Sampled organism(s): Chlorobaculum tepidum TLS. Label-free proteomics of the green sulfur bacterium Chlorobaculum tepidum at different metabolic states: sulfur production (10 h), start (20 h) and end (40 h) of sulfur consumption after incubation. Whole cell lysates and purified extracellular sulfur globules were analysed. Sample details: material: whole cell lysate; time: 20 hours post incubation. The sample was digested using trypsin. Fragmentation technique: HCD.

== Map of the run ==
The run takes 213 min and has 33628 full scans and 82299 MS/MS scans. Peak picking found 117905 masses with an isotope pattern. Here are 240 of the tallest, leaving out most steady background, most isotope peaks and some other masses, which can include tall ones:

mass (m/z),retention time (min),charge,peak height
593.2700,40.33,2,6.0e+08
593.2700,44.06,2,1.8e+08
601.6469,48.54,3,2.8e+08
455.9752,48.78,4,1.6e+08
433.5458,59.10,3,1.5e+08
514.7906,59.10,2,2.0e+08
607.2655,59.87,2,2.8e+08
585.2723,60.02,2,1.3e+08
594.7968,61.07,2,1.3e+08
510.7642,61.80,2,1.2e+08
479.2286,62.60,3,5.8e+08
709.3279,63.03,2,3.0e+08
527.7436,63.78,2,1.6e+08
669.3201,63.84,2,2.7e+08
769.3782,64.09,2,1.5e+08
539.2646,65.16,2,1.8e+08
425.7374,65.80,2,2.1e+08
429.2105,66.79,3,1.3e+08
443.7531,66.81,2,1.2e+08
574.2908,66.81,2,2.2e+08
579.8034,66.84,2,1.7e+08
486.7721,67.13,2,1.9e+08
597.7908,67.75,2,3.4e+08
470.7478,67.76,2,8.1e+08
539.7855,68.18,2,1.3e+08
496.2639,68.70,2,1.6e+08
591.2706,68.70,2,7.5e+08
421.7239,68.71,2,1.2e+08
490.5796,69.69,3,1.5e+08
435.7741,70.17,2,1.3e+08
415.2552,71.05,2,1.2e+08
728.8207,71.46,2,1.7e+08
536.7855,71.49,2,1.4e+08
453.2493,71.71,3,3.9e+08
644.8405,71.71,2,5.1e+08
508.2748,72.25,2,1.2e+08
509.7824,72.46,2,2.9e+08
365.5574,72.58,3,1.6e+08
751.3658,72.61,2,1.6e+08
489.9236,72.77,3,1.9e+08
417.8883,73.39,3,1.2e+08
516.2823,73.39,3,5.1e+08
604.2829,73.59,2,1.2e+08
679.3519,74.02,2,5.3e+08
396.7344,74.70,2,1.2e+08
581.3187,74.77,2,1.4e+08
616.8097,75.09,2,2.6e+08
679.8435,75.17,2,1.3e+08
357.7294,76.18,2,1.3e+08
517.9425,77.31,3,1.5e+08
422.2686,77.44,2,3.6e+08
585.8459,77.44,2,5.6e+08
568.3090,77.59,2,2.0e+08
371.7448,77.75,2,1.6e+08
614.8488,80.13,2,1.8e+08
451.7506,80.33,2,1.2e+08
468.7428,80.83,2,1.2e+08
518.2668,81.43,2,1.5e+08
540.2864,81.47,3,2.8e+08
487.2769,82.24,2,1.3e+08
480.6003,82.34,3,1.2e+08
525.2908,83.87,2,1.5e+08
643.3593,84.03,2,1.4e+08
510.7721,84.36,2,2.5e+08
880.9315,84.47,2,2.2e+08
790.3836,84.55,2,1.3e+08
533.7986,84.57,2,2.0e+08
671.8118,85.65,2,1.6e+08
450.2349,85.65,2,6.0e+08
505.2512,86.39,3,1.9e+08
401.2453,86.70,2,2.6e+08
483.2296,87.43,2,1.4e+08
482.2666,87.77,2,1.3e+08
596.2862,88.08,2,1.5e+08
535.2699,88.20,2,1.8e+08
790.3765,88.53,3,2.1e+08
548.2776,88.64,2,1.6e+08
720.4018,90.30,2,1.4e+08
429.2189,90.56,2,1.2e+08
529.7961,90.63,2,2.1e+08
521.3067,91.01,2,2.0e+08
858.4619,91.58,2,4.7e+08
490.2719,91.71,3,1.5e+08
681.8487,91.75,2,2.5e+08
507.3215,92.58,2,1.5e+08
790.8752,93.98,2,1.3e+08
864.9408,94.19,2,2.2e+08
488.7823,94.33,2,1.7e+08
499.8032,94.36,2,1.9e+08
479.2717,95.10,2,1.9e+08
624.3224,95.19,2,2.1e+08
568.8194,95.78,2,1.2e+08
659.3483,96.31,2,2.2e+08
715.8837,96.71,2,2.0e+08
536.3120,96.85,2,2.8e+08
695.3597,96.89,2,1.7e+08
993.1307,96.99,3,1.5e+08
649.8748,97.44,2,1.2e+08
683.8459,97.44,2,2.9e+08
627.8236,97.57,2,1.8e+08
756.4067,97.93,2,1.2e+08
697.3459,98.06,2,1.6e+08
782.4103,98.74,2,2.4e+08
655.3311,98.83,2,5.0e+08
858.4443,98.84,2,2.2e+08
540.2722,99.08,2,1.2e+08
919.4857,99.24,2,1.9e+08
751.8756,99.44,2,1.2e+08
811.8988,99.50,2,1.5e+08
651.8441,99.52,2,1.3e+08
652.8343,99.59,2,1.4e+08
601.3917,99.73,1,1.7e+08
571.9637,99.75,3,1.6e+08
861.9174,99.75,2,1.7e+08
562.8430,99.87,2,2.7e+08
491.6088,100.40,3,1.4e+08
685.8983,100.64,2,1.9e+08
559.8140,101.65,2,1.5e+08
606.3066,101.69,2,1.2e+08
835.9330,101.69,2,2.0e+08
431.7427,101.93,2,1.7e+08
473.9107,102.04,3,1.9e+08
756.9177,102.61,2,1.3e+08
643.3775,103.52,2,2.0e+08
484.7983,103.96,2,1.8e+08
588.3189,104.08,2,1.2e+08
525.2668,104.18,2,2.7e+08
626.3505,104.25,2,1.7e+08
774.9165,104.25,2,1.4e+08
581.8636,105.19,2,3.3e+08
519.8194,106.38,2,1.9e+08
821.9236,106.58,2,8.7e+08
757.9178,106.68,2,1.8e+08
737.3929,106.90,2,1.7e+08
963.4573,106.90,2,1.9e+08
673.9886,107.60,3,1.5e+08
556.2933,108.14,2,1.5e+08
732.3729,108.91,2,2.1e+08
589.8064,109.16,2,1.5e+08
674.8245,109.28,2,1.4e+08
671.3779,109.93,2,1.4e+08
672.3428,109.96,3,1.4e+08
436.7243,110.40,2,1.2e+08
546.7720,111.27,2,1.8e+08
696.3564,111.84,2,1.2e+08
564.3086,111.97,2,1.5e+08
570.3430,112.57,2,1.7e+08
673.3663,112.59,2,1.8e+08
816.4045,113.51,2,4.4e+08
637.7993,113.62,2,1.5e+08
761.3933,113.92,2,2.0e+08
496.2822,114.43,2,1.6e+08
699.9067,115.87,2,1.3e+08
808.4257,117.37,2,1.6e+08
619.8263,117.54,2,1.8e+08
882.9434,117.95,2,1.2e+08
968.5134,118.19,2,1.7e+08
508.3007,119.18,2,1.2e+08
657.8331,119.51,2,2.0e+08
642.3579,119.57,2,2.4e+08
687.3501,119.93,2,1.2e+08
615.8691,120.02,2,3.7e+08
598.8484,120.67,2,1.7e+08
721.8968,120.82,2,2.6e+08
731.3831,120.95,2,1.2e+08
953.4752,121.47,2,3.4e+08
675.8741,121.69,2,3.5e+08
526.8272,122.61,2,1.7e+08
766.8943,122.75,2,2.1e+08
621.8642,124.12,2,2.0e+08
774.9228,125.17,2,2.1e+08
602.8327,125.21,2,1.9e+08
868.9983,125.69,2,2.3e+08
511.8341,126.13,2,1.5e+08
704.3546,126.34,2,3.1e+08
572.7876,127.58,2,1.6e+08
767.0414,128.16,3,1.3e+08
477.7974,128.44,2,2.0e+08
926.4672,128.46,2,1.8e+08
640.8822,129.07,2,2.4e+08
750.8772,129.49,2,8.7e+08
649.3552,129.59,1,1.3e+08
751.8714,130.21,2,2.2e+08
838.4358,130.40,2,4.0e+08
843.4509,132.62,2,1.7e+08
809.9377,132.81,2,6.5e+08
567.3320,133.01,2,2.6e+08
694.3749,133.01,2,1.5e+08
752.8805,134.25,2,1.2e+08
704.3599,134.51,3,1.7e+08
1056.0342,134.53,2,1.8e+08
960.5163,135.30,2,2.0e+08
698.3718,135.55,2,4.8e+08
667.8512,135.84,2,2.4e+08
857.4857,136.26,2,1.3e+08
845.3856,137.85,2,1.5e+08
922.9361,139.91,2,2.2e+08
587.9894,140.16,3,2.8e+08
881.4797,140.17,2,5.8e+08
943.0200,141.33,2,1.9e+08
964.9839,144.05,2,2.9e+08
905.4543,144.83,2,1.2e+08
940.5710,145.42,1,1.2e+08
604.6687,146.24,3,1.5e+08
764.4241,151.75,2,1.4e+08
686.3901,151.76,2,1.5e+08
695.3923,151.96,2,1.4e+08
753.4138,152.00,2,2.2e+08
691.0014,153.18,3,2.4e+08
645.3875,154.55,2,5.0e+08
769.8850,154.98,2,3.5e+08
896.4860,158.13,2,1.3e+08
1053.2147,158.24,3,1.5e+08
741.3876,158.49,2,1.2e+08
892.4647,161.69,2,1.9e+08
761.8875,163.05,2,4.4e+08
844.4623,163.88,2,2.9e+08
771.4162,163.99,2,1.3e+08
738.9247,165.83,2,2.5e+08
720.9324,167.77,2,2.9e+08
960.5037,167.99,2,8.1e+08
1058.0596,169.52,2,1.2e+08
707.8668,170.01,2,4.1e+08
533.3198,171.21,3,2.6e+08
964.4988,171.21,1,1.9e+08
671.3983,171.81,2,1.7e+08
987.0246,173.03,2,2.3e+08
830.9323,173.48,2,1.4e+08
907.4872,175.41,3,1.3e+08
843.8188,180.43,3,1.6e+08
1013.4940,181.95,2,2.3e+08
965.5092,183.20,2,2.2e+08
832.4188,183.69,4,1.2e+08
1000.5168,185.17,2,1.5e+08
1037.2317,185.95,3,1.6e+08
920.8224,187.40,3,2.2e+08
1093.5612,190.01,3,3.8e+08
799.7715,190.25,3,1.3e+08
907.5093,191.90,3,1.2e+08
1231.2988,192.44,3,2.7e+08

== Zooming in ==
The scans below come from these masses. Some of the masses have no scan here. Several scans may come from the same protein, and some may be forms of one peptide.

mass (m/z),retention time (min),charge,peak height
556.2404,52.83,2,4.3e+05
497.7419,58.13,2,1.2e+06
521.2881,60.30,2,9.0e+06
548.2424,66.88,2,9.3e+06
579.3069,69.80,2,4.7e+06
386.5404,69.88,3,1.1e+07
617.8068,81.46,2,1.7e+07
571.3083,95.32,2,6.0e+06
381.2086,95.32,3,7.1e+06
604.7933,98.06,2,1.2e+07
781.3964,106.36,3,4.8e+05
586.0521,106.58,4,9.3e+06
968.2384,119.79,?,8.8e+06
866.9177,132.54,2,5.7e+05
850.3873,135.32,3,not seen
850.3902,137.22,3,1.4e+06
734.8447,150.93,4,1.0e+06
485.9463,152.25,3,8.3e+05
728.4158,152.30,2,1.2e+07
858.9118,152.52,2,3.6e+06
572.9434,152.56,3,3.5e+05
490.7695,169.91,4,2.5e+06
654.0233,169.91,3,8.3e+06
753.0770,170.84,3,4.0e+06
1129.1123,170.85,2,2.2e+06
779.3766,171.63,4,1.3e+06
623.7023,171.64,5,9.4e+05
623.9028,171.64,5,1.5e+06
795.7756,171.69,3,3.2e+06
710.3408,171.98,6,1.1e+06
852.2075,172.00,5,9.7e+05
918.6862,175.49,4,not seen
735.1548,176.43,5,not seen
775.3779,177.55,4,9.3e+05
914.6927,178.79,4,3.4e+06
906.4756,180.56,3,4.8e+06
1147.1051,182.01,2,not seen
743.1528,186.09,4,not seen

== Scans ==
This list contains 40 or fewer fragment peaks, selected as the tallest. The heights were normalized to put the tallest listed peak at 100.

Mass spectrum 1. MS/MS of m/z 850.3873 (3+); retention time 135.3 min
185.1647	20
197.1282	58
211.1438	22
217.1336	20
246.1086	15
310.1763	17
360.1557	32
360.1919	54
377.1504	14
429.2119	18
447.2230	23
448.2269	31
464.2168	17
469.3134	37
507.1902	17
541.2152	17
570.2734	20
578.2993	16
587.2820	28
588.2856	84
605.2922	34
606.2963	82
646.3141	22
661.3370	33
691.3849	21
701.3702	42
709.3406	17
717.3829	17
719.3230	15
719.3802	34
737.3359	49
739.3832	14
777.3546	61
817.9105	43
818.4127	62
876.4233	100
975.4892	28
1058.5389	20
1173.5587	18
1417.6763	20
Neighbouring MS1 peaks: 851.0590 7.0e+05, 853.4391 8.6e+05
Annotation:
646.3141 → y5+
777.3546 → y6+
876.4233 → y7+
975.4892 → y8+
1173.5587 → y10-CH4SO+
1417.6763 → y12-CH4SO+
Likeliest peptide: GYKEEGTTTTPFDM(ox)VVMNELDR
Confidence: 60%
Source protein: Probable phosphoketolase (CT1524, Q8KCA0), if the peptide is right

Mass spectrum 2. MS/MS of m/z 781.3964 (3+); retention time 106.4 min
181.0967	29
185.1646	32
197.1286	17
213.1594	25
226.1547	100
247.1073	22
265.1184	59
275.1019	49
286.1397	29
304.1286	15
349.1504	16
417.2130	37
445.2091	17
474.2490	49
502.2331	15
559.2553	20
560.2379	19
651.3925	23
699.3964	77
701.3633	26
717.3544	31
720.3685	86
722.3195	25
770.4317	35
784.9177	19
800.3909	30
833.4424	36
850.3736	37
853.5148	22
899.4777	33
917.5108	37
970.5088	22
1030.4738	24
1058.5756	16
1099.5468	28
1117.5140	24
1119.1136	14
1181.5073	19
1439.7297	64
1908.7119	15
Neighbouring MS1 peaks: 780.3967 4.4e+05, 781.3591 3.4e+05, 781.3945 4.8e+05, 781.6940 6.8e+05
Annotation:
474.2490 → y4+
699.3964 → y6+
770.4317 → y7+
899.4777 → y8+
970.5088 → y9+
1099.5468 → y10+
1439.7297 → y14+
720.3685 → y14++
275.1019 → b2-H2O+
445.2091 → b4-H2O+
560.2379 → b5-H2O+
265.1184 → a2+
197.1286 → internal VP
226.1547 → internal PK
286.1397 → internal GID
Likeliest peptide: EYGIDVPKPGSVEAEAPKPMAR via the M+1 peak
Confidence: 90%
Source protein: Probable phosphoketolase (CT1524, Q8KCA0)

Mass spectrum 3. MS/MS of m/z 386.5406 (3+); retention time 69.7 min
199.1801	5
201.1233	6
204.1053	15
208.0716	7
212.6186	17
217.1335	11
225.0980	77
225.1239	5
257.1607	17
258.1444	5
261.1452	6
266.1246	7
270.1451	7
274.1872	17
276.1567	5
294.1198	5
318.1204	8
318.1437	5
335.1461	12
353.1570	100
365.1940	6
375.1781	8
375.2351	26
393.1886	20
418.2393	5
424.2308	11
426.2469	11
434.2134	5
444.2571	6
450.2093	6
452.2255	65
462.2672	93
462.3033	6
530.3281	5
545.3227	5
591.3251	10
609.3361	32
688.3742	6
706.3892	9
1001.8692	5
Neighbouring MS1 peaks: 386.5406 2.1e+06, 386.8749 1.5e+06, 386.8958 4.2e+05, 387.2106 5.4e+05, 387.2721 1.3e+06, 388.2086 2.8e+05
Annotation:
274.1872 → y2+
375.2351 → y3+
462.2672 → y4+
609.3361 → y5+
706.3892 → y6+
225.0980 → b2+
353.1570 → b3+
452.2255 → b4+
257.1607 → y2-NH3+
444.2571 → y4-H2O+
591.3251 → y5-H2O+
688.3742 → y6-H2O+
335.1461 → b3-H2O+
434.2134 → b4-H2O+
424.2308 → a4+
201.1233 → internal TV
266.1246 → internal HQ
365.1940 → internal HQV
Likeliest peptide: SHQVPFSTVR
Confidence: 99%
Source protein: Probable phosphoketolase (CT1524, Q8KCA0)

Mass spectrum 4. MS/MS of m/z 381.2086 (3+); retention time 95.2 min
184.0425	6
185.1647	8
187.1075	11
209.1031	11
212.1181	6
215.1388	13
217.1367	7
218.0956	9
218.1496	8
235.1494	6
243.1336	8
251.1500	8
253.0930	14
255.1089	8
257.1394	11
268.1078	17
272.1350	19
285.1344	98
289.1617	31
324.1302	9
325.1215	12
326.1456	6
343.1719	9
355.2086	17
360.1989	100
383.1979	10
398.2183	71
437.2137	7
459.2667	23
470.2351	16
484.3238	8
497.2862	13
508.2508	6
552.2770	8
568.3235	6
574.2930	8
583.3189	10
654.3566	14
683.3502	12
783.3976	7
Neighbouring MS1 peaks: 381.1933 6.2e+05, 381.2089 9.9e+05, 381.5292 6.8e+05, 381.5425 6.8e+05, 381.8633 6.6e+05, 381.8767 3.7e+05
Annotation:
289.1617 → y2+
360.1989 → y3+
459.2667 → y4+
574.2930 → y5+
285.1344 → b2+
398.2183 → b3+
497.2862 → b4+
568.3235 → b5+
683.3502 → b6+
272.1350 → y2-NH3+
343.1719 → y3-NH3+
257.1394 → a2+
251.1500 → internal HL
Likeliest peptide: FHLVADVANR
Confidence: 99%
Source protein: Probable phosphoketolase (CT1524, Q8KCA0)
Another precursor seems to contribute: NMLEALDHAK/3 at m/z 381.19, with y2+ 218.1496, y3+ 355.2086, y4+ 470.2351, y5+ 583.3189, y6+ 654.3566, y7+ 783.3976

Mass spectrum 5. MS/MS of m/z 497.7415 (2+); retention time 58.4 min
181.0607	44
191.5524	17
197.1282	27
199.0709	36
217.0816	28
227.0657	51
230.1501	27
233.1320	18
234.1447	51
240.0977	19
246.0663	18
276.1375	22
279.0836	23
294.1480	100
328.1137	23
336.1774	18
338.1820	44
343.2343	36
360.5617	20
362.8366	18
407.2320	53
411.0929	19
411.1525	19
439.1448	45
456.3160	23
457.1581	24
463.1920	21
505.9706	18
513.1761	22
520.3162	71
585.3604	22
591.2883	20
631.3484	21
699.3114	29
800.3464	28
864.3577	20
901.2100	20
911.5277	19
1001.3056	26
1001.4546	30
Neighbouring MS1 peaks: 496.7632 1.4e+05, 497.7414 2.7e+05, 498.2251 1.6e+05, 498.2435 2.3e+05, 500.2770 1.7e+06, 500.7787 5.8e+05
Annotation:
294.1480 → y2+
407.2320 → y3+
520.3162 → y4+
230.1501 → y2-CH4SO+
276.1375 → y2-H2O+
343.2343 → y3-CH4SO+
456.3160 → y4-CH4SO+
585.3604 → y5-CH4SO+
631.3484 → y5-H2O+
227.0657 → b2-H2O+
328.1137 → b3-H2O+
457.1581 → b4-H2O+
217.0816 → a2+
Likeliest peptide: EDTELLM(ox)K
Confidence: 90%
Source protein: Glutamate racemase (murI, Q8KFN8)

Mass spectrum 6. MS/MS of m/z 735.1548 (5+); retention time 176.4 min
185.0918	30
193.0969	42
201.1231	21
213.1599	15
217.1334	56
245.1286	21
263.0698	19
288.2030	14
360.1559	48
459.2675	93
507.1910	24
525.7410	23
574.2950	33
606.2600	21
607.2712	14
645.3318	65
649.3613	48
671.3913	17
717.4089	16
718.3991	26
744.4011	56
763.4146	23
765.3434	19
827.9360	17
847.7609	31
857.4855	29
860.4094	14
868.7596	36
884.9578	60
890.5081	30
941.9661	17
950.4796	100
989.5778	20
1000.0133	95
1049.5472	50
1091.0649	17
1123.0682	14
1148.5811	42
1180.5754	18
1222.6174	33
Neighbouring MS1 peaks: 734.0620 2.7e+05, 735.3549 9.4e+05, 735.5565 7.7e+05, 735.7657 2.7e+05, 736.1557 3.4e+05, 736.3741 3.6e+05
Annotation:
459.2675 → y4+
574.2950 → y5+
645.3318 → y6+
744.4011 → y7+
857.4855 → y8+
649.3613 → y11++
763.4146 → y13++
827.9360 → y14++
884.9578 → y15++
950.4796 → y16++
1000.0133 → y17++
1049.5472 → y18++
1123.0682 → y19++
1180.5754 → y20++
868.7596 → y22+++
607.2712 → b5+
765.3434 → b7+
941.9661 → y16-NH3++
1091.0649 → y19-CH4SO++
1148.5811 → y20-CH4SO++
525.7410 → b10-H2O++
193.0969 → a2+
213.1599 → internal LV
217.1334 → internal PF-CO
245.1286 → internal PF
263.0698 → internal DM(ox)
360.1559 → internal PFD
507.1910 → internal PFDM(ox)
606.2600 → internal PFDM(ox)V
Likeliest peptide: GYKEEGTTTTPFDM(ox)VVMNELDRFHLVADVANR
Confidence: 99%
Source protein: Probable phosphoketolase (CT1524, Q8KCA0)

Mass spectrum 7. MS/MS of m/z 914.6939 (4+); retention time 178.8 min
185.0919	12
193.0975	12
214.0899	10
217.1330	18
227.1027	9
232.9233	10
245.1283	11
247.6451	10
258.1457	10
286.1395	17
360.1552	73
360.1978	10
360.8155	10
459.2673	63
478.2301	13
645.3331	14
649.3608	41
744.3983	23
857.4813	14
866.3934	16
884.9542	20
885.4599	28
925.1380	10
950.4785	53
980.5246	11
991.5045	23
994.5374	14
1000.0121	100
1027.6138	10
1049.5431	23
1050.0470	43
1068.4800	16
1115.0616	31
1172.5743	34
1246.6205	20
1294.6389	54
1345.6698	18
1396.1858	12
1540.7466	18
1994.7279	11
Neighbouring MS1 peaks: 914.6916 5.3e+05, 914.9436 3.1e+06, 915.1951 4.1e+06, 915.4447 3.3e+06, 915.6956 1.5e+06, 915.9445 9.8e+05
Compared with scan 6, this peptide measures about 15.99 Da lighter. Shared peaks include scan 6's y6+, y7+, y8+, y11++, y15++, y16++, y17++ and y18++. Moved by the same mass, divided by the ion's charge: that scan's y19++ to 1115.0616, y20++ to 1172.5743.
Annotation:
360.1978 → y3+
459.2673 → y4+
645.3331 → y6+
744.3983 → y7+
857.4813 → y8+
994.5374 → y9+
649.3608 → y11++
884.9542 → y15++
950.4785 → y16++
1000.0121 → y17++
1049.5431 → y18++
1115.0616 → y19++
1172.5743 → y20++
1294.6389 → y22++
478.2301 → b4+
866.3934 → b8+
1068.4800 → b10+
991.5045 → y17-NH3++
193.0975 → a2+
217.1330 → internal PF-CO
245.1283 → internal PF
258.1457 → internal KE
286.1395 → internal VAD
360.1552 → internal PFD
885.4599 → y15++ isotope
1050.0470 → y18++ isotope
Likeliest peptide: GYKEEGTTTTPFDMVVMNELDRFHLVADVANR
Confidence: 99%
Source protein: Probable phosphoketolase (CT1524, Q8KCA0)

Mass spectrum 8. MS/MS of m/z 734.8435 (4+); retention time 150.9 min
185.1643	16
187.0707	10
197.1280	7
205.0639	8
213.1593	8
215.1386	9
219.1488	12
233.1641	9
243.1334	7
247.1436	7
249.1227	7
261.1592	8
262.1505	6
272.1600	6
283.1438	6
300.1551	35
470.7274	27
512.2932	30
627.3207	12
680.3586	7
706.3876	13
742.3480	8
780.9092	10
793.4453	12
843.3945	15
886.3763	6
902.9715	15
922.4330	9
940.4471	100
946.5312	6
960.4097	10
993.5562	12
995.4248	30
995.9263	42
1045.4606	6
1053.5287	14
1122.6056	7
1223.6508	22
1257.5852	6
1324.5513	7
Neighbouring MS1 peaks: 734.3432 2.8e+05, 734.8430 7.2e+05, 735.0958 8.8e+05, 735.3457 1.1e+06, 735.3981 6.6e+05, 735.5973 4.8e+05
Annotation:
262.1505 → y2+
512.2932 → y4+
627.3207 → y5+
742.3480 → y6+
843.3945 → y7+
940.4471 → y8+
470.7274 → y8++
1053.5287 → y9+
1257.5852 → y11+
300.1551 → b3+
922.4330 → y8-H2O+
272.1600 → a3+
187.0707 → internal GE
205.0639 → internal GM(ox)
215.1386 → internal EL-CO
233.1641 → internal LF-CO
243.1334 → internal EL
261.1592 → internal LF
Likeliest peptide: LGELFEETDRTWMAGM(ox)LPTDDHLSR
Confidence: 70%
Not ruled out: LGELFEETDRTWM(ox)AGMLPTDDHLSR, 20%
Source protein: Probable phosphoketolase (CT1524, Q8KCA0)
Another precursor seems to contribute: VFTESLLAEYGIK/2 at m/z 735.40, with b2+ 247.1436, y6+ 680.3586, y7+ 793.4453, y9+ 993.5562, y10+ 1122.6056, y11+ 1223.6508

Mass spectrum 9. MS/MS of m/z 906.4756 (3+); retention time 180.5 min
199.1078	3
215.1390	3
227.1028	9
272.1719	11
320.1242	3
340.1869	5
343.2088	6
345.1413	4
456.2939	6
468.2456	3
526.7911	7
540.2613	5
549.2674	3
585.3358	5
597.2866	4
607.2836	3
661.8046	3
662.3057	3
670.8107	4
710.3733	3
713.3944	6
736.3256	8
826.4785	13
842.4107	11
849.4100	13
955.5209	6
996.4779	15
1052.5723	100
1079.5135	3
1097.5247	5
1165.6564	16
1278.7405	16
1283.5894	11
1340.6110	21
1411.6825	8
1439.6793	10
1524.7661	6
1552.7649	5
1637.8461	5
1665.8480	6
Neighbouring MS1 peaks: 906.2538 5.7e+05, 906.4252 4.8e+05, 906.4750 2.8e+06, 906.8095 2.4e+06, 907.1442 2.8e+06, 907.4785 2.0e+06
Annotation:
272.1719 → y2+
343.2088 → y3+
456.2939 → y4+
585.3358 → y5+
713.3944 → y6+
826.4785 → y7+
955.5209 → y8+
1052.5723 → y9+
526.7911 → y9++
1165.6564 → y10+
1278.7405 → y11+
607.2836 → b5+
736.3256 → b6+
849.4100 → b7+
996.4779 → b8+
1097.5247 → b9+
549.2674 → b9++
1283.5894 → b11+
1340.6110 → b12+
670.8107 → b12++
1439.6793 → b13+
1552.7649 → b14+
1665.8480 → b15+
1079.5135 → b9-H2O+
540.2613 → b9-H2O++
661.8046 → b12-H2O++
1411.6825 → a13+
1524.7661 → a14+
1637.8461 → a15+
199.1078 → internal PE-CO
227.1028 → internal PE
340.1869 → internal LPE
345.1413 → internal TADG
468.2456 → internal PELQ
597.2866 → internal PELQE
710.3733 → internal PELQEL
662.3057 → b12-H2O++ isotope
Likeliest peptide: SYRAEELFTADGVLLPELQELAPR
Confidence: 99%
Source protein: Probable phosphoketolase (CT1524, Q8KCA0)

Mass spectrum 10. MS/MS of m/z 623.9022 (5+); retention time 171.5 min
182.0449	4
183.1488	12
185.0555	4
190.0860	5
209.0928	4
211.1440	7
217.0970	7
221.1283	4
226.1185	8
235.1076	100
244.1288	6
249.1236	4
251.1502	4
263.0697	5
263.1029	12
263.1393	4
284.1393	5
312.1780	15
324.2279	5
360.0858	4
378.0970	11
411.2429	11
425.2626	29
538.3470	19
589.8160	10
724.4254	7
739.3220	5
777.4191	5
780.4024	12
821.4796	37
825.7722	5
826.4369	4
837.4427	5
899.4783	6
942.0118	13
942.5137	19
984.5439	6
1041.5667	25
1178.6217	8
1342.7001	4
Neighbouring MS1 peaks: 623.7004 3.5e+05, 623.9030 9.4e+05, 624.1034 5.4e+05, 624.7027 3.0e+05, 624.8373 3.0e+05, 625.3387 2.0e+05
Annotation:
312.1780 → y2+
425.2626 → y3+
538.3470 → y4+
724.4254 → y5+
821.4796 → y6+
411.2429 → y6++
984.5439 → y7+
1041.5667 → y8+
1178.6217 → y9+
589.8160 → y9++
780.4024 → y12++
942.0118 → y15++
825.7722 → y20+++
263.1029 → b2+
235.1076 → a2+
183.1488 → internal PI-CO
211.1440 → internal PI
221.1283 → internal FT-CO
244.1288 → internal DK
249.1236 → internal FT
251.1502 → internal IH
263.0697 → internal DM(ox)
284.1393 → internal PW
324.2279 → internal PII
378.0970 → internal DDM(ox)
942.5137 → y15++ isotope
Likeliest peptide: DFDDM(ox)FTTDKPIIFAYHGYPWLIHR via the M+1 peak
Confidence: 99%
Source protein: Probable phosphoketolase (CT1524, Q8KCA0)

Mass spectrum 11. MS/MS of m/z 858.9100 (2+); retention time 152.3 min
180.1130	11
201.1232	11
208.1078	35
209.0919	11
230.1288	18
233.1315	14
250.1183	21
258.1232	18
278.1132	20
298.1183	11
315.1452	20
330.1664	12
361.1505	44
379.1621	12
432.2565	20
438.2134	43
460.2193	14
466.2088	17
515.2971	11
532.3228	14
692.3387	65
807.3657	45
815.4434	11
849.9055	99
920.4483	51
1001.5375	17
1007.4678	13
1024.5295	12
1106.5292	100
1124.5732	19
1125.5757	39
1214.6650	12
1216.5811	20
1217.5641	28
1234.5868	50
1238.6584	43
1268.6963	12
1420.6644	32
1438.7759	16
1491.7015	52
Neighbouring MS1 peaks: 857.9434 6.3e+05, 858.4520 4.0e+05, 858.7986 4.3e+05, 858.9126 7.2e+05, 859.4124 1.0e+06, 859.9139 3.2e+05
Annotation:
432.2565 → y4+
692.3387 → y6+
807.3657 → y7+
920.4483 → y8+
1106.5292 → y9+
1234.5868 → y10+
1420.6644 → y11+
1491.7015 → y12+
1216.5811 → y10-H2O+
1217.5641 → y10-NH3+
208.1078 → b2-H2O+
209.0919 → b2-NH3+
466.2088 → b4-NH3+
1007.4678 → b8-H2O+
849.9055 → prec-H2O++
230.1288 → internal AW-CO
258.1232 → internal AW
315.1452 → internal WQ
Likeliest peptide: QPAWQWLDMESAVR
Confidence: 99%
Source protein: Probable phosphoketolase (CT1524, Q8KCA0)

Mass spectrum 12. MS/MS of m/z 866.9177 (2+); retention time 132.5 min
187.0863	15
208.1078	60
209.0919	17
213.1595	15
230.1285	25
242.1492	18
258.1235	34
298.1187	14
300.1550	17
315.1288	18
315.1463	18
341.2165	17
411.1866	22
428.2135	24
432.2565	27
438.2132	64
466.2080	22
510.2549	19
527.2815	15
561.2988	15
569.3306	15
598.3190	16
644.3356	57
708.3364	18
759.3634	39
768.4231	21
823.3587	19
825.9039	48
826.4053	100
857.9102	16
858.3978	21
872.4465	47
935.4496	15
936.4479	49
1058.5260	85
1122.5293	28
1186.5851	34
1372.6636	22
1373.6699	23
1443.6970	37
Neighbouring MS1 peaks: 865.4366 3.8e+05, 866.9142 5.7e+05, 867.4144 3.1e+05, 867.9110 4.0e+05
Against scan 11, the neutral mass is about 16.02 Da heavier. The peaks in common include that scan's y4+. Shifted by that mass: scan 11's y8+ to 936.4479, y9+ to 1122.5293.
Annotation:
432.2565 → y4+
561.2988 → y5+
708.3364 → y6+
823.3587 → y7+
936.4479 → y8+
1122.5293 → y9+
644.3356 → y6-CH4SO+
759.3634 → y7-CH4SO+
872.4465 → y8-CH4SO+
1058.5260 → y9-CH4SO+
1186.5851 → y10-CH4SO+
1372.6636 → y11-CH4SO+
1443.6970 → y12-CH4SO+
208.1078 → b2-H2O+
209.0919 → b2-NH3+
466.2080 → b4-NH3+
857.9102 → prec-H2O++
858.3978 → prec-NH3++
1373.6699 → y11-CH4SO+ isotope
Likeliest peptide: QPAWQWLDM(ox)ESAVR
Confidence: 90%
Source protein: Probable phosphoketolase (CT1524, Q8KCA0)

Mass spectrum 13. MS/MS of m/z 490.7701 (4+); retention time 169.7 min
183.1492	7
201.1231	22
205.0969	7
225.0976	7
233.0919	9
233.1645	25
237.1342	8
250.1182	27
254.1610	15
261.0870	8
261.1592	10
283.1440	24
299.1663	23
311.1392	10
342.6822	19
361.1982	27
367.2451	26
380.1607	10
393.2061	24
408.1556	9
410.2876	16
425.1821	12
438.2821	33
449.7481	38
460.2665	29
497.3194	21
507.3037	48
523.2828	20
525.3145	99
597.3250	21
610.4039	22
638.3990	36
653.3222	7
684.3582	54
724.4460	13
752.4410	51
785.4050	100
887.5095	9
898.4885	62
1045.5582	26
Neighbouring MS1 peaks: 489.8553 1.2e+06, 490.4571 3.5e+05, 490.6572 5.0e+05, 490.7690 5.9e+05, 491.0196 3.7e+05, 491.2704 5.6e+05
Annotation:
361.1982 → y2+
460.2665 → y3+
597.3250 → y4+
299.1663 → y4++
684.3582 → y5+
342.6822 → y5++
785.4050 → y6+
393.2061 → y6++
898.4885 → y7+
449.7481 → y7++
1045.5582 → y8+
523.2828 → y8++
254.1610 → b2+
367.2451 → b3+
438.2821 → b4+
525.3145 → b5+
638.3990 → b6+
752.4410 → b7+
653.3222 → y10-NH3++
237.1342 → b2-NH3+
507.3037 → b5-H2O+
410.2876 → a4+
497.3194 → a5+
610.4039 → a6+
724.4460 → a7+
201.1231 → internal SL
225.0976 → internal SH
233.1645 → internal FL-CO
261.1592 → internal FL
283.1440 → internal YF-CO
311.1392 → internal YF
425.1821 → internal NYF
Likeliest peptide: RPIASLNYFLTSHVWR
Confidence: 99%
Source protein: Probable phosphoketolase (CT1524, Q8KCA0)

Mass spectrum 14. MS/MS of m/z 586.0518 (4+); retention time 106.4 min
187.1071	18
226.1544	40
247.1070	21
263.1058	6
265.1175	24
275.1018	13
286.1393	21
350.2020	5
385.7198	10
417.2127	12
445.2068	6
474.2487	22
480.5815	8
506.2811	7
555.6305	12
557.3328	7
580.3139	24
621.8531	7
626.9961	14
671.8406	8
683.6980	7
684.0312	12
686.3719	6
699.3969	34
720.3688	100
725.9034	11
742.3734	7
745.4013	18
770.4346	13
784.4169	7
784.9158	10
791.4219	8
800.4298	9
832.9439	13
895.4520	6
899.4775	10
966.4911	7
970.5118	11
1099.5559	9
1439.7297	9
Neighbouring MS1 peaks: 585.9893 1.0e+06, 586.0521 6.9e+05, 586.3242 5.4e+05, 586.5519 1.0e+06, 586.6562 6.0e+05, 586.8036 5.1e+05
Annotation:
474.2487 → y4+
699.3969 → y6+
350.2020 → y6++
770.4346 → y7+
385.7198 → y7++
899.4775 → y8+
970.5118 → y9+
1099.5559 → y10+
671.8406 → y13++
1439.7297 → y14+
720.3688 → y14++
480.5815 → y14+++
784.4169 → y15++
832.9439 → y16++
555.6305 → y16+++
626.9961 → y18+++
683.6980 → y20+++
275.1018 → b2-H2O+
445.2068 → b4-H2O+
265.1175 → a2+
187.1071 → internal SV
226.1544 → internal PK
286.1393 → internal GID
684.0312 → y20+++ isotope
784.9158 → y15++ isotope
Likeliest peptide: EYGIDVPKPGSVEAEAPKPMAR
Confidence: 99%
Source protein: Probable phosphoketolase (CT1524, Q8KCA0)

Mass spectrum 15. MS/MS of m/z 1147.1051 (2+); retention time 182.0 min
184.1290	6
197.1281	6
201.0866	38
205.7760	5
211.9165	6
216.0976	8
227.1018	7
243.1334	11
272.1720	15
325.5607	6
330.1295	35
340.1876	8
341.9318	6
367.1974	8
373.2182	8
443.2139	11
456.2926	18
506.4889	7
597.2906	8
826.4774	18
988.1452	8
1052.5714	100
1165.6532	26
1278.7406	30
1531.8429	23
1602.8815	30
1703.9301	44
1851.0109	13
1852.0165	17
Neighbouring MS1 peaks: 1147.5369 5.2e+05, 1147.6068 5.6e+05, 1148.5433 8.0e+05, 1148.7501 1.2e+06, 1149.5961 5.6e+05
Relative to scan 9, this peptide measures about 424.21 Da lighter. Shared peaks include that scan's y2+, y4+, y7+, y9+, y10+ and y11+.
Annotation:
272.1720 → y2+
456.2926 → y4+
826.4774 → y7+
1052.5714 → y9+
1165.6532 → y10+
1278.7406 → y11+
1531.8429 → y14+
1602.8815 → y15+
1703.9301 → y16+
1851.0109 → y17+
201.0866 → b2+
330.1295 → b3+
443.2139 → b4+
227.1018 → internal PE
243.1334 → internal EL
340.1876 → internal LPE
367.1974 → internal D(-h2o)GVL
597.2906 → internal PELQE
1852.0165 → y17+ isotope
Likeliest peptide: AEELFTAD(-h2o)GVLLPELQELAPR
Confidence: 85%
Source protein: Probable phosphoketolase (CT1524, Q8KCA0)

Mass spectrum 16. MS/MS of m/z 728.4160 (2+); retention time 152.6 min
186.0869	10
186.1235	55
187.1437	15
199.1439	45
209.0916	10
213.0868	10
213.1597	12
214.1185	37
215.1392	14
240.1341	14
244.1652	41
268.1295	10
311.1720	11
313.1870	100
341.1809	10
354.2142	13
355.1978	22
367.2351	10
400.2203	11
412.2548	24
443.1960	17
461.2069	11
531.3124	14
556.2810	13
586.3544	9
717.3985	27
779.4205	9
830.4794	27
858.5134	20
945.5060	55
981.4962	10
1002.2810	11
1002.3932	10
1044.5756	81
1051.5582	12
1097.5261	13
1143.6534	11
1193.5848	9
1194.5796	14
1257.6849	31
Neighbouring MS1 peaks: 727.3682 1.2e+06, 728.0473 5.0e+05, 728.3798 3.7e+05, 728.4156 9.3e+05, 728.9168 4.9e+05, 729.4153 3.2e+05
Annotation:
244.1652 → y2+
586.3544 → y5+
717.3985 → y6+
830.4794 → y7+
945.5060 → y8+
1044.5756 → y9+
1143.6534 → y10+
1257.6849 → y11+
199.1439 → b2+
313.1870 → b3+
412.2548 → b4+
354.2142 → y3-H2O+
355.1978 → y3-NH3+
186.1235 → internal VN-CO
187.1437 → internal TL-CO
214.1185 → internal VN
215.1392 → internal TL
461.2069 → internal DLMT
Likeliest peptide: VVNVVDLMTLQPK
Confidence: 99%
Source protein: Probable phosphoketolase (CT1524, Q8KCA0)

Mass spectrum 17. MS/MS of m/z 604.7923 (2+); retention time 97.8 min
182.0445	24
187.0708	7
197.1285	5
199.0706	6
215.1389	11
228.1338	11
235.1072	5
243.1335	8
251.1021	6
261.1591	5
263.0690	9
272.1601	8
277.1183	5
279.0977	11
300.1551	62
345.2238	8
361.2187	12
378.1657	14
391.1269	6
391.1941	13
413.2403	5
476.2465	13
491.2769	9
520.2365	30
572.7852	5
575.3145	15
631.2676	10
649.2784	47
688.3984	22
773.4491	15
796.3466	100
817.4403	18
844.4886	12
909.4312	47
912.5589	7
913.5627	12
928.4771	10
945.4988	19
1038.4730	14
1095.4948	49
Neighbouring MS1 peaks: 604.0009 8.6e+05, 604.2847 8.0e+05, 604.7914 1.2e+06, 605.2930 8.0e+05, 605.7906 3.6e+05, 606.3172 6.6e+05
Annotation:
391.1941 → y3+
520.2365 → y4+
649.2784 → y5+
796.3466 → y6+
909.4312 → y7+
1038.4730 → y8+
1095.4948 → y9+
300.1551 → b3+
413.2403 → b4+
631.2676 → y5-H2O+
272.1601 → a3+
187.0708 → internal GE
215.1389 → internal EL-CO
243.1335 → internal EL
261.1591 → internal LF
277.1183 → internal FE
Likeliest peptide: LGELFEETDR
Confidence: 99%
Source protein: Probable phosphoketolase (CT1524, Q8KCA0)
Another precursor seems to contribute: DM(ox)QELVDSVR/2 at m/z 604.28, with b2+ 263.0690, y3+ 361.2187, b3+ 391.1269, y4+ 476.2465, y5+ 575.3145, y6+ 688.3984, y7+ 817.4403, y8+ 945.4988

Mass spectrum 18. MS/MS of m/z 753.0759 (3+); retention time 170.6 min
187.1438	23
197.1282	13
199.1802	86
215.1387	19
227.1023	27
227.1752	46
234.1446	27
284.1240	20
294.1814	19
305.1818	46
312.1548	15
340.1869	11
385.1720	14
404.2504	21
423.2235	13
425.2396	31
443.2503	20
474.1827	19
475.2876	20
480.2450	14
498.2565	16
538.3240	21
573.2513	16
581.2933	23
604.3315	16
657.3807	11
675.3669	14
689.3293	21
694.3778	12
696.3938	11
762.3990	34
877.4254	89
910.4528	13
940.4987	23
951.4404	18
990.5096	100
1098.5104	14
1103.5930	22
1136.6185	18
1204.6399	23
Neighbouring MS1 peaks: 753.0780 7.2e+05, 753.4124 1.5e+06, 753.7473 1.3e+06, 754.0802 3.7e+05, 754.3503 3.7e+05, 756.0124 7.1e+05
Annotation:
234.1446 → y2+
305.1818 → y3+
404.2504 → y4+
475.2876 → y5+
604.3315 → y6+
675.3669 → y7+
762.3990 → y8+
877.4254 → y9+
990.5096 → y10+
1103.5930 → y11+
1204.6399 → y12+
227.1752 → b2+
443.2503 → b4+
657.3807 → b6+
940.4987 → b9+
425.2396 → b4-H2O+
538.3240 → b5-H2O+
696.3938 → b7-H2O+
1136.6185 → b11-H2O+
199.1802 → a2+
187.1438 → internal IT-CO
197.1282 → internal IT-H2O
215.1387 → internal IT
227.1023 → internal PE
284.1240 → internal GPE
340.1869 → internal PEI
385.1720 → internal TGPE
Likeliest peptide: IIESITGPEITIIDSAEAVASK
Confidence: 99%
Source protein: Glutamate racemase (murI, Q8KFN8)

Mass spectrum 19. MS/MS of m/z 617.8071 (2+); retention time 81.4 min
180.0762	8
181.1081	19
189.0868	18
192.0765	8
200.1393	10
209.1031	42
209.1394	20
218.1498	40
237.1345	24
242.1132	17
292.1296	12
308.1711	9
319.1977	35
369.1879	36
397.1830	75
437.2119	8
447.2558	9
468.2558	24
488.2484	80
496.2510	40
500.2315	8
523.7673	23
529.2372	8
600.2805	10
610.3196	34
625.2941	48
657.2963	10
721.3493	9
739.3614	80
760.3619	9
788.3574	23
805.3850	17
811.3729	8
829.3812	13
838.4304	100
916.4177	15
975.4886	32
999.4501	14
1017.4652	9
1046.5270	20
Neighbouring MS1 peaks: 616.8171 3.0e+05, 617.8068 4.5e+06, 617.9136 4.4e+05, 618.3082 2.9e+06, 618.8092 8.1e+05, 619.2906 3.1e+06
Annotation: none
Likeliest peptide: unidentified

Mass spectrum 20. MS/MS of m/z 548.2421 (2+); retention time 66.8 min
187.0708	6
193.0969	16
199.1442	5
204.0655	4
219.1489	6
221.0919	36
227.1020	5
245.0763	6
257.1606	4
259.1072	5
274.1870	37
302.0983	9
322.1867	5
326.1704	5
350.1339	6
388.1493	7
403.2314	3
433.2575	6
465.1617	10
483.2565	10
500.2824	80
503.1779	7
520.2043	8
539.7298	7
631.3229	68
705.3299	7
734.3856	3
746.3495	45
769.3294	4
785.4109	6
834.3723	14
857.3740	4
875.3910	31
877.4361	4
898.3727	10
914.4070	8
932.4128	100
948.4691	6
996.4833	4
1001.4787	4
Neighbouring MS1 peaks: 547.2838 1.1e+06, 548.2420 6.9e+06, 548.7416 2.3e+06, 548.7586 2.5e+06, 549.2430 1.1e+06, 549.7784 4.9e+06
Annotation:
274.1870 → y2+
403.2314 → y3+
500.2824 → y4+
631.3229 → y5+
746.3495 → y6+
875.3910 → y7+
932.4128 → y8+
221.0919 → b2+
350.1339 → b3+
465.1617 → b4+
257.1606 → y2-NH3+
483.2565 → y4-NH3+
857.3740 → y7-H2O+
914.4070 → y8-H2O+
193.0969 → a2+
539.7298 → prec-NH3++
187.0708 → internal GE
227.1020 → internal PE
245.0763 → internal ED
302.0983 → internal GED
326.1704 → internal PEV
Likeliest peptide: YGEDMPEVR
Confidence: 99%
Source protein: Probable phosphoketolase (CT1524, Q8KCA0)

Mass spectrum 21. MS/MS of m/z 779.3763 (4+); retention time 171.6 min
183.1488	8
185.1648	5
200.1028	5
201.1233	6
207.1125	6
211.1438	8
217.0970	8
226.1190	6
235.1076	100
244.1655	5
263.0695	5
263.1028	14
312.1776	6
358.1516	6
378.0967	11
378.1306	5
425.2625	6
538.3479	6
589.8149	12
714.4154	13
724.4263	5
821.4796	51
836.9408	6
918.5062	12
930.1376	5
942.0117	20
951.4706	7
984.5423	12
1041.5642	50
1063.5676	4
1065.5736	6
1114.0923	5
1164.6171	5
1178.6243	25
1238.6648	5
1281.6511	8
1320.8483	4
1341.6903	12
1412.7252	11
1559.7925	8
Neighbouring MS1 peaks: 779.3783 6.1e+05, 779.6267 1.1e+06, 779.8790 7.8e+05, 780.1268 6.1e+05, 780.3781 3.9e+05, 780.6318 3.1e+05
Annotation:
312.1776 → y2+
425.2625 → y3+
538.3479 → y4+
724.4263 → y5+
821.4796 → y6+
984.5423 → y7+
1041.5642 → y8+
1178.6243 → y9+
589.8149 → y9++
1341.6903 → y10+
1412.7252 → y11+
1559.7925 → y12+
836.9408 → y13++
942.0117 → y15++
1063.5676 → y17++
1114.0923 → y18++
1164.6171 → y19++
951.4706 → y23+++
263.1028 → b2+
378.1306 → b3+
235.1076 → a2+
183.1488 → internal PI-CO
211.1438 → internal PI
263.0695 → internal DM(ox)
358.1516 → internal YHG
378.0967 → internal DDM(ox)
Likeliest peptide: DFDDM(ox)FTTDKPIIFAYHGYPWLIHR
Confidence: 99%
Source protein: Probable phosphoketolase (CT1524, Q8KCA0)

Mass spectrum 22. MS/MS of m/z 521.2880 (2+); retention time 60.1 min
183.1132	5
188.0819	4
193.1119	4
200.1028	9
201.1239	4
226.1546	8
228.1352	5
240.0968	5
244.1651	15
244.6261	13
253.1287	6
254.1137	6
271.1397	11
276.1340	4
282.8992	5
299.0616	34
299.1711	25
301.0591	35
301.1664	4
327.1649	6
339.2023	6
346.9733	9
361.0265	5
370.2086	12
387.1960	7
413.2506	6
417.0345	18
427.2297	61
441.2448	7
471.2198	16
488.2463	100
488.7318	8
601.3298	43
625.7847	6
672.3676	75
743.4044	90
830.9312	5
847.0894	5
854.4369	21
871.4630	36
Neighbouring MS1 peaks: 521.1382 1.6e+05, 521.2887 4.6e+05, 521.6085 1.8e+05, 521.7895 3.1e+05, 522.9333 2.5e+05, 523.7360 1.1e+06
Annotation:
488.2463 → y4+
601.3298 → y5+
301.1664 → y5++
672.3676 → y6+
743.4044 → y7+
871.4630 → y8+
299.1711 → b3+
370.2086 → b4+
441.2448 → b5+
471.2198 → y4-NH3+
854.4369 → y8-NH3+
427.2297 → y8-H2O++
413.2506 → a5+
200.1028 → internal QA
228.1352 → internal VQ
271.1397 → internal QAA
Likeliest peptide: AVQAALPSER
Confidence: 99%
Source protein: Glutamate racemase (murI, Q8KFN8)

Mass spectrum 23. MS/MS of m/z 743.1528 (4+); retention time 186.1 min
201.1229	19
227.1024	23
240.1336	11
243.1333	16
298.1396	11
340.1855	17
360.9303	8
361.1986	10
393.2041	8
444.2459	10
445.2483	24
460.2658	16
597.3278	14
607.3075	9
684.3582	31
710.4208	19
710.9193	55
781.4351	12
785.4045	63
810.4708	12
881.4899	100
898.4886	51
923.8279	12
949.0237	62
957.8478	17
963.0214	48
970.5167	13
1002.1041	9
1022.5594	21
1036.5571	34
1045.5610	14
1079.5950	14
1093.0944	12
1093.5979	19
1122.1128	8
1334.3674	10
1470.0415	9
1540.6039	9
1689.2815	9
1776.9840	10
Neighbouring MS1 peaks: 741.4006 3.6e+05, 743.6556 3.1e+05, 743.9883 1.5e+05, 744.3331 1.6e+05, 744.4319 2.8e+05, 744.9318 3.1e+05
Compared with scan 13, the neutral mass is about 1009.53 Da heavier. The peaks in common include scan 13's y2+, y3+, y4+, y5+, y6+, y6++, y7+ and y8+.
Annotation:
361.1986 → y2+
460.2658 → y3+
597.3278 → y4+
684.3582 → y5+
785.4045 → y6+
393.2041 → y6++
898.4886 → y7+
1045.5610 → y8+
923.8279 → y23+++
201.1229 → b2+
881.4899 → b16++
963.0214 → b17++
1036.5571 → b18++
1093.0944 → b19++
240.1336 → b3-H2O+
243.1333 → internal EI
340.1855 → internal EIP
1093.5979 → b19++ isotope
Likeliest peptide: VTGAEIPWRRPIASLNYFLTSHVWR
Confidence: 90%
Source protein: Probable phosphoketolase (CT1524, Q8KCA0)

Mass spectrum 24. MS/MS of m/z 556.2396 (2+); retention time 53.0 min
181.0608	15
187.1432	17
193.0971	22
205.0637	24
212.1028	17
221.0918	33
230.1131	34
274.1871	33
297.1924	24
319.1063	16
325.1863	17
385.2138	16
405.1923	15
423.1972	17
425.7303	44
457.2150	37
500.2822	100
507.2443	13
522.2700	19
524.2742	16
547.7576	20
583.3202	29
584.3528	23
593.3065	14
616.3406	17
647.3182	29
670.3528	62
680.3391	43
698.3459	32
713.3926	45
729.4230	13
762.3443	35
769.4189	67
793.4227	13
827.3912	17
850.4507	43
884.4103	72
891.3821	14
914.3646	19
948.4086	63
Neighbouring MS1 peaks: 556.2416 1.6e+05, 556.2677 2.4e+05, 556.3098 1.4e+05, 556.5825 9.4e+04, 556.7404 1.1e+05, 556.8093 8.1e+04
Relative to scan 20, this peptide measures about 15.99 Da heavier. Recurring here: scan 20's b2+, y2+ and y4+. Shifted by that mass: that scan's y5+ to 647.3182, y6+ to 762.3443, y7+ to 891.3821, y8+ to 948.4086.
Annotation:
274.1871 → y2+
500.2822 → y4+
647.3182 → y5+
762.3443 → y6+
891.3821 → y7+
948.4086 → y8+
221.0918 → b2+
583.3202 → y5-CH4SO+
698.3459 → y6-CH4SO+
827.3912 → y7-CH4SO+
884.4103 → y8-CH4SO+
193.0971 → a2+
Likeliest peptide: YGEDM(ox)PEVR
Confidence: 99%
Source protein: Probable phosphoketolase (CT1524, Q8KCA0)
Another precursor seems to contribute: M(ox)GNLSATM(ox)VR/2 at m/z 556.27, with b2+ 205.0637, b3+ 319.1063, y4+ 522.2700, y5+ 593.3065, y6+ 680.3391, y7+ 793.4227

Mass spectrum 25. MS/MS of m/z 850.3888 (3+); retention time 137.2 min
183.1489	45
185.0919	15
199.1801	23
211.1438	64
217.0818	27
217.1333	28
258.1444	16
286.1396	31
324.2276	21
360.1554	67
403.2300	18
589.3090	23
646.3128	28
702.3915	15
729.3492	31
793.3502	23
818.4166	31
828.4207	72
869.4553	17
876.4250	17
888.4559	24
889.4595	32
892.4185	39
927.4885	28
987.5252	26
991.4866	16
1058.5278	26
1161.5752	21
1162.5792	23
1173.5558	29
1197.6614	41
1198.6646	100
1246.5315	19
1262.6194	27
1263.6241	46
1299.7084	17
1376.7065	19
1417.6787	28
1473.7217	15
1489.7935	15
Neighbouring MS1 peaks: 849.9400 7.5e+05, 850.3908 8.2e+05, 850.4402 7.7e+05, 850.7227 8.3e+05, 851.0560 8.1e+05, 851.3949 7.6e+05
Annotation:
403.2300 → y3+
646.3128 → y5+
793.3502 → y6+
892.4185 → y7+
991.4866 → y8+
729.3492 → y6-CH4SO+
828.4207 → y7-CH4SO+
927.4885 → y8-CH4SO+
1058.5278 → y9-CH4SO+
1173.5558 → y10-CH4SO+
1417.6787 → y12-CH4SO+
Likeliest peptide: GYKEEGTTTTPFDMVVM(ox)NELDR
Confidence: 60%
Source protein: Probable phosphoketolase (CT1524, Q8KCA0), if the peptide is right

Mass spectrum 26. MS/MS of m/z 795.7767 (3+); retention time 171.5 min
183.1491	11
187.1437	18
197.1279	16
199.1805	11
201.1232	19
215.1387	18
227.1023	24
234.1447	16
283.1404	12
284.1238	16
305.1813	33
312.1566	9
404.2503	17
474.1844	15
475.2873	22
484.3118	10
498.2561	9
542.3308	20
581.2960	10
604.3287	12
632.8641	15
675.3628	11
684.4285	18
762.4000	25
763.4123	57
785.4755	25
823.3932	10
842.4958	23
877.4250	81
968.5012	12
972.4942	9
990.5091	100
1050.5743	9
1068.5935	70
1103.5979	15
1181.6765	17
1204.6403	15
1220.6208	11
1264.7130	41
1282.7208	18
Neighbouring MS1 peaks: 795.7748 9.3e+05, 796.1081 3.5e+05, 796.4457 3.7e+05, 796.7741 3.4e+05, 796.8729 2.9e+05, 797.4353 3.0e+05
Compared with scan 18, the neutral mass is about 128.10 Da heavier. Recurring here: that scan's y5+, y6+, y7+, y8+, y9+, y10+, y11+ and y12+. Moved by the same mass: scan 18's b6+ to 785.4755 (b7+ here), b9+ to 1068.5935 (b10+ here).
Annotation:
234.1447 → y2+
305.1813 → y3+
404.2503 → y4+
475.2873 → y5+
604.3287 → y6+
675.3628 → y7+
762.4000 → y8+
877.4250 → y9+
990.5091 → y10+
1103.5979 → y11+
1204.6403 → y12+
484.3118 → b4+
684.4285 → b6+
785.4755 → b7+
842.4958 → b8+
1068.5935 → b10+
1181.6765 → b11+
1282.7208 → b12+
972.4942 → y10-H2O+
763.4123 → y15-H2O++
1050.5743 → b10-H2O+
1264.7130 → b12-H2O+
632.8641 → b12-H2O++
187.1437 → internal IT-CO
197.1279 → internal IT-H2O
201.1232 → internal SI
215.1387 → internal IT
227.1023 → internal PE
284.1238 → internal GPE
Likeliest peptide: KIIESITGPEITIIDSAEAVASK
Confidence: 99%
Source protein: Glutamate racemase (murI, Q8KFN8)

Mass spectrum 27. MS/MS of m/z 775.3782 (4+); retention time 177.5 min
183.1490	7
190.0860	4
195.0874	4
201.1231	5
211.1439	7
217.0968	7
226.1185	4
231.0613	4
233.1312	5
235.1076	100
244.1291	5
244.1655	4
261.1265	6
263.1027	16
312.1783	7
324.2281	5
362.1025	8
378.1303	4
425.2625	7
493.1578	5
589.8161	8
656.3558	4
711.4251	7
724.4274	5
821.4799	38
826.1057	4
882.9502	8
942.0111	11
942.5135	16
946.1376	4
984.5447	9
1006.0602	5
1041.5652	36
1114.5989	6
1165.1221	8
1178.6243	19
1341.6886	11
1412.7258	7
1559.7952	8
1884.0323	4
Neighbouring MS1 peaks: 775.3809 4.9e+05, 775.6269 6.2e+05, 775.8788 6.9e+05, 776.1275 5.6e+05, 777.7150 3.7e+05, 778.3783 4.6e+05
Against scan 21, the neutral mass is about 15.99 Da lighter. Shared peaks include that scan's y7+, y8+, y9+, y9++, y10+, y11+, y12+ and y15++. Shifted by that mass, divided by the ion's charge: that scan's y23+++ to 946.1376.
Annotation:
312.1783 → y2+
425.2625 → y3+
724.4274 → y5+
821.4799 → y6+
984.5447 → y7+
1041.5652 → y8+
1178.6243 → y9+
589.8161 → y9++
1341.6886 → y10+
1412.7258 → y11+
1559.7952 → y12+
942.0111 → y15++
1006.0602 → y16++
946.1376 → y23+++
263.1027 → b2+
378.1303 → b3+
493.1578 → b4+
235.1076 → a2+
183.1490 → internal PI-CO
195.0874 → internal HG
211.1439 → internal PI
231.0613 → internal DD
233.1312 → internal YP-CO
244.1291 → internal DK
261.1265 → internal YP
324.2281 → internal PII
362.1025 → internal DDM
942.5135 → y15++ isotope
Likeliest peptide: DFDDMFTTDKPIIFAYHGYPWLIHR
Confidence: 99%
Source protein: Probable phosphoketolase (CT1524, Q8KCA0)

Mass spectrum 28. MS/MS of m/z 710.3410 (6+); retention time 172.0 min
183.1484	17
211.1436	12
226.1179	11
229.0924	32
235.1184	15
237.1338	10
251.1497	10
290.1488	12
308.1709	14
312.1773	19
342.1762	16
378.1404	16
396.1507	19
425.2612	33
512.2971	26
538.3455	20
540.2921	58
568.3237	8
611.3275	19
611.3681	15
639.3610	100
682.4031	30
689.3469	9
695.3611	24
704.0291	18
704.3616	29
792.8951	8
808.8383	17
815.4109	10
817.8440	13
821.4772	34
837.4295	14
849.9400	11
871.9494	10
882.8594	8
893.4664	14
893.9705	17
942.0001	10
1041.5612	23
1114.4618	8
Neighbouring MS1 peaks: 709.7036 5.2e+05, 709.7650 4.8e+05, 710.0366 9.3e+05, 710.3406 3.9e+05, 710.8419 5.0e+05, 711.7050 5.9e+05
Annotation:
312.1773 → y2+
425.2612 → y3+
538.3455 → y4+
821.4772 → y6+
1041.5612 → y8+
942.0001 → y15++
396.1507 → b3+
817.8440 → b14++
378.1404 → b3-H2O+
808.8383 → b14-H2O++
308.1709 → internal HGL
Likeliest peptide: EEHPHGLADRDFDDM(ox)FTTDKPIIFAYHGYPWLIHR via the M+1 peak
Confidence: 90%
Source protein: Probable phosphoketolase (CT1524, Q8KCA0)

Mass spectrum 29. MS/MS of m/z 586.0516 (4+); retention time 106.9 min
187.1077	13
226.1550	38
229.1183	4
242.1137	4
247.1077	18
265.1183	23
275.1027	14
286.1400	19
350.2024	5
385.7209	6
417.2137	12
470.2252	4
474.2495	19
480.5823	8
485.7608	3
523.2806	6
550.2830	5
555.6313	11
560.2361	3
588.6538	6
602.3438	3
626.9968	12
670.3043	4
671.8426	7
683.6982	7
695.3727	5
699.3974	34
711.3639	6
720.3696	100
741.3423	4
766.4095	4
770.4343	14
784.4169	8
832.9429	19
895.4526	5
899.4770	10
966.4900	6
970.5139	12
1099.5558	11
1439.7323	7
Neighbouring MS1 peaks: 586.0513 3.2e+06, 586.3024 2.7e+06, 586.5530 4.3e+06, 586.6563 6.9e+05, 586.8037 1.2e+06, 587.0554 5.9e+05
Same precursor as scan 14. Recurring here: scan 14's y14+, y14++, y14+++, y15++, y16++, y16+++, y18+++ and y20+++.
Annotation:
474.2495 → y4+
602.3438 → y5+
699.3974 → y6+
350.2024 → y6++
770.4343 → y7+
385.7209 → y7++
899.4770 → y8+
970.5139 → y9+
485.7608 → y9++
1099.5558 → y10+
550.2830 → y10++
671.8426 → y13++
1439.7323 → y14+
720.3696 → y14++
480.5823 → y14+++
784.4169 → y15++
523.2806 → y15+++
832.9429 → y16++
555.6313 → y16+++
588.6538 → y17+++
626.9968 → y18+++
683.6982 → y20+++
229.1183 → y4-NH3++
711.3639 → y14-H2O++
275.1027 → b2-H2O+
560.2361 → b5-H2O+
265.1183 → a2+
187.1077 → internal SV
226.1550 → internal PK
242.1137 → internal PGS
286.1400 → internal GID
470.2252 → internal PGSVE
Likeliest peptide: EYGIDVPKPGSVEAEAPKPMAR
Confidence: 99%
Source protein: Probable phosphoketolase (CT1524, Q8KCA0)

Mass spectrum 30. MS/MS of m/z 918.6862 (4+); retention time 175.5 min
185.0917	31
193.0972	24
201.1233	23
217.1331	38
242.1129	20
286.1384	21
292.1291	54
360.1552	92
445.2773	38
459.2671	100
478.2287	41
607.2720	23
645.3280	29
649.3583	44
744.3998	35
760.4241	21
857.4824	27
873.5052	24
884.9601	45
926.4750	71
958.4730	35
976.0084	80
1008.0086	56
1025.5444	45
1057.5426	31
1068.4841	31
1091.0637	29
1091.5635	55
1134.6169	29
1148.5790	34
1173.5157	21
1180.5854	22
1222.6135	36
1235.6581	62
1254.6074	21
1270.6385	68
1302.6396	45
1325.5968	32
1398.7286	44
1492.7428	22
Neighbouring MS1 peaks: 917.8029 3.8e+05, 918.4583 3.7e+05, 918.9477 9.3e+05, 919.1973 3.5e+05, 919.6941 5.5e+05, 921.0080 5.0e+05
The same neutral mass as scan 6, in a different charge state. A modification may sit on another residue here, which would move the fragments between the two sites. Shared peaks include that scan's b5+, y4+, y6+, y7+, y8+, y11++, y15++ and y20++.
Annotation:
459.2671 → y4+
645.3280 → y6+
744.3998 → y7+
857.4824 → y8+
649.3583 → y11++
884.9601 → y15++
958.4730 → y16++
1008.0086 → y17++
1057.5426 → y18++
1180.5854 → y20++
1302.6396 → y22++
478.2287 → b4+
607.2720 → b5+
1068.4841 → b10+
926.4750 → y16-CH4SO++
976.0084 → y17-CH4SO++
1025.5444 → y18-CH4SO++
1148.5790 → y20-CH4SO++
1270.6385 → y22-CH4SO++
193.0972 → a2+
286.1384 → internal VAD
360.1552 → internal PFD
Likeliest peptide: GYKEEGTTTTPFDMVVM(ox)NELDRFHLVADVANR
Confidence: 90%
Source protein: Probable phosphoketolase (CT1524, Q8KCA0)

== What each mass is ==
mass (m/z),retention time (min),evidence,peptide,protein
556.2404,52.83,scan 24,YGEDM(ox)PEVR,CT1524
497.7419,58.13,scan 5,EDTELLM(ox)K,murI
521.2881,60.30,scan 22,AVQAALPSER,murI
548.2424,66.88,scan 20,YGEDMPEVR,CT1524
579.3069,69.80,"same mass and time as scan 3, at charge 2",SHQVPFSTVR,CT1524
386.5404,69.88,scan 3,SHQVPFSTVR,CT1524
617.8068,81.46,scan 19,unlabelled,-
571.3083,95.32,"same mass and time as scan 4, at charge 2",FHLVADVANR,CT1524
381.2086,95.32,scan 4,FHLVADVANR,CT1524
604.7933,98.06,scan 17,LGELFEETDR,CT1524
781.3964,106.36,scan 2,EYGIDVPKPGSVEAEAPKPMAR via the M+1 peak,CT1524
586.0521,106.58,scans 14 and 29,EYGIDVPKPGSVEAEAPKPMAR,CT1524
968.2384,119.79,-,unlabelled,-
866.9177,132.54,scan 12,QPAWQWLDM(ox)ESAVR,CT1524
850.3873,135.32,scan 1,GYKEEGTTTTPFDM(ox)VVMNELDR (uncertain),"CT1524, if the peptide is right"
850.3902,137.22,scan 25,GYKEEGTTTTPFDMVVM(ox)NELDR (uncertain),"CT1524, if the peptide is right"
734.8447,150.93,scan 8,LGELFEETDRTWMAGM(ox)LPTDDHLSR (site uncertain),CT1524
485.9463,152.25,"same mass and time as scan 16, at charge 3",VVNVVDLMTLQPK,CT1524
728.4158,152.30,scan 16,VVNVVDLMTLQPK,CT1524
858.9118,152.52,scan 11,QPAWQWLDMESAVR,CT1524
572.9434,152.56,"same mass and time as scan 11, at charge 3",QPAWQWLDMESAVR,CT1524
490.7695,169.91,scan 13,RPIASLNYFLTSHVWR,CT1524
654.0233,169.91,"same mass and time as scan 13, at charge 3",RPIASLNYFLTSHVWR,CT1524
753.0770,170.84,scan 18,IIESITGPEITIIDSAEAVASK,murI
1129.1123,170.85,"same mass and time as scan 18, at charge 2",IIESITGPEITIIDSAEAVASK,murI
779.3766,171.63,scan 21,DFDDM(ox)FTTDKPIIFAYHGYPWLIHR,CT1524
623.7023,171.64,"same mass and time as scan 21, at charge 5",DFDDM(ox)FTTDKPIIFAYHGYPWLIHR,CT1524
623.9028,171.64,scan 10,DFDDM(ox)FTTDKPIIFAYHGYPWLIHR via the M+1 peak,CT1524
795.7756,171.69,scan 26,KIIESITGPEITIIDSAEAVASK,murI
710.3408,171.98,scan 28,EEHPHGLADRDFDDM(ox)FTTDKPIIFAYHGYPWLIHR via the M+1 peak,CT1524
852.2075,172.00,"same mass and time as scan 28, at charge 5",EEHPHGLADRDFDDM(ox)FTTDKPIIFAYHGYPWLIHR via the M+1 peak,CT1524
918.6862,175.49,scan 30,GYKEEGTTTTPFDMVVM(ox)NELDRFHLVADVANR,CT1524
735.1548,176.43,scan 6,GYKEEGTTTTPFDM(ox)VVMNELDRFHLVADVANR,CT1524
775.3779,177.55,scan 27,DFDDMFTTDKPIIFAYHGYPWLIHR,CT1524
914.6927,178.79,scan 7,GYKEEGTTTTPFDMVVMNELDRFHLVADVANR,CT1524
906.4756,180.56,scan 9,SYRAEELFTADGVLLPELQELAPR,CT1524
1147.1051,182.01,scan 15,AEELFTAD(-h2o)GVLLPELQELAPR,CT1524
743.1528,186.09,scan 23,VTGAEIPWRRPIASLNYFLTSHVWR,CT1524

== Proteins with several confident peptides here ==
- Scans 2, 3, 4, 6, 7, 8, 9, 10, 11, 12, 13, 14, 15, 16, 17, 20, 21, 23, 24, 27, 28, 29 and 30: 15 peptides of Probable phosphoketolase (CT1524, Q8KCA0). These scans cover residues 307-316, 331-354, 381-402, 430-454, 506-530, 588-601, 655-702, 717-748 and 777-785 of its 791 residues. Scans 1 and 25 may belong here too.
- Scans 5, 18, 22 and 26: 4 peptides of Glutamate racemase (murI, Q8KFN8). These scans cover residues 27-36, 62-69 and 199-221 of its 272 residues.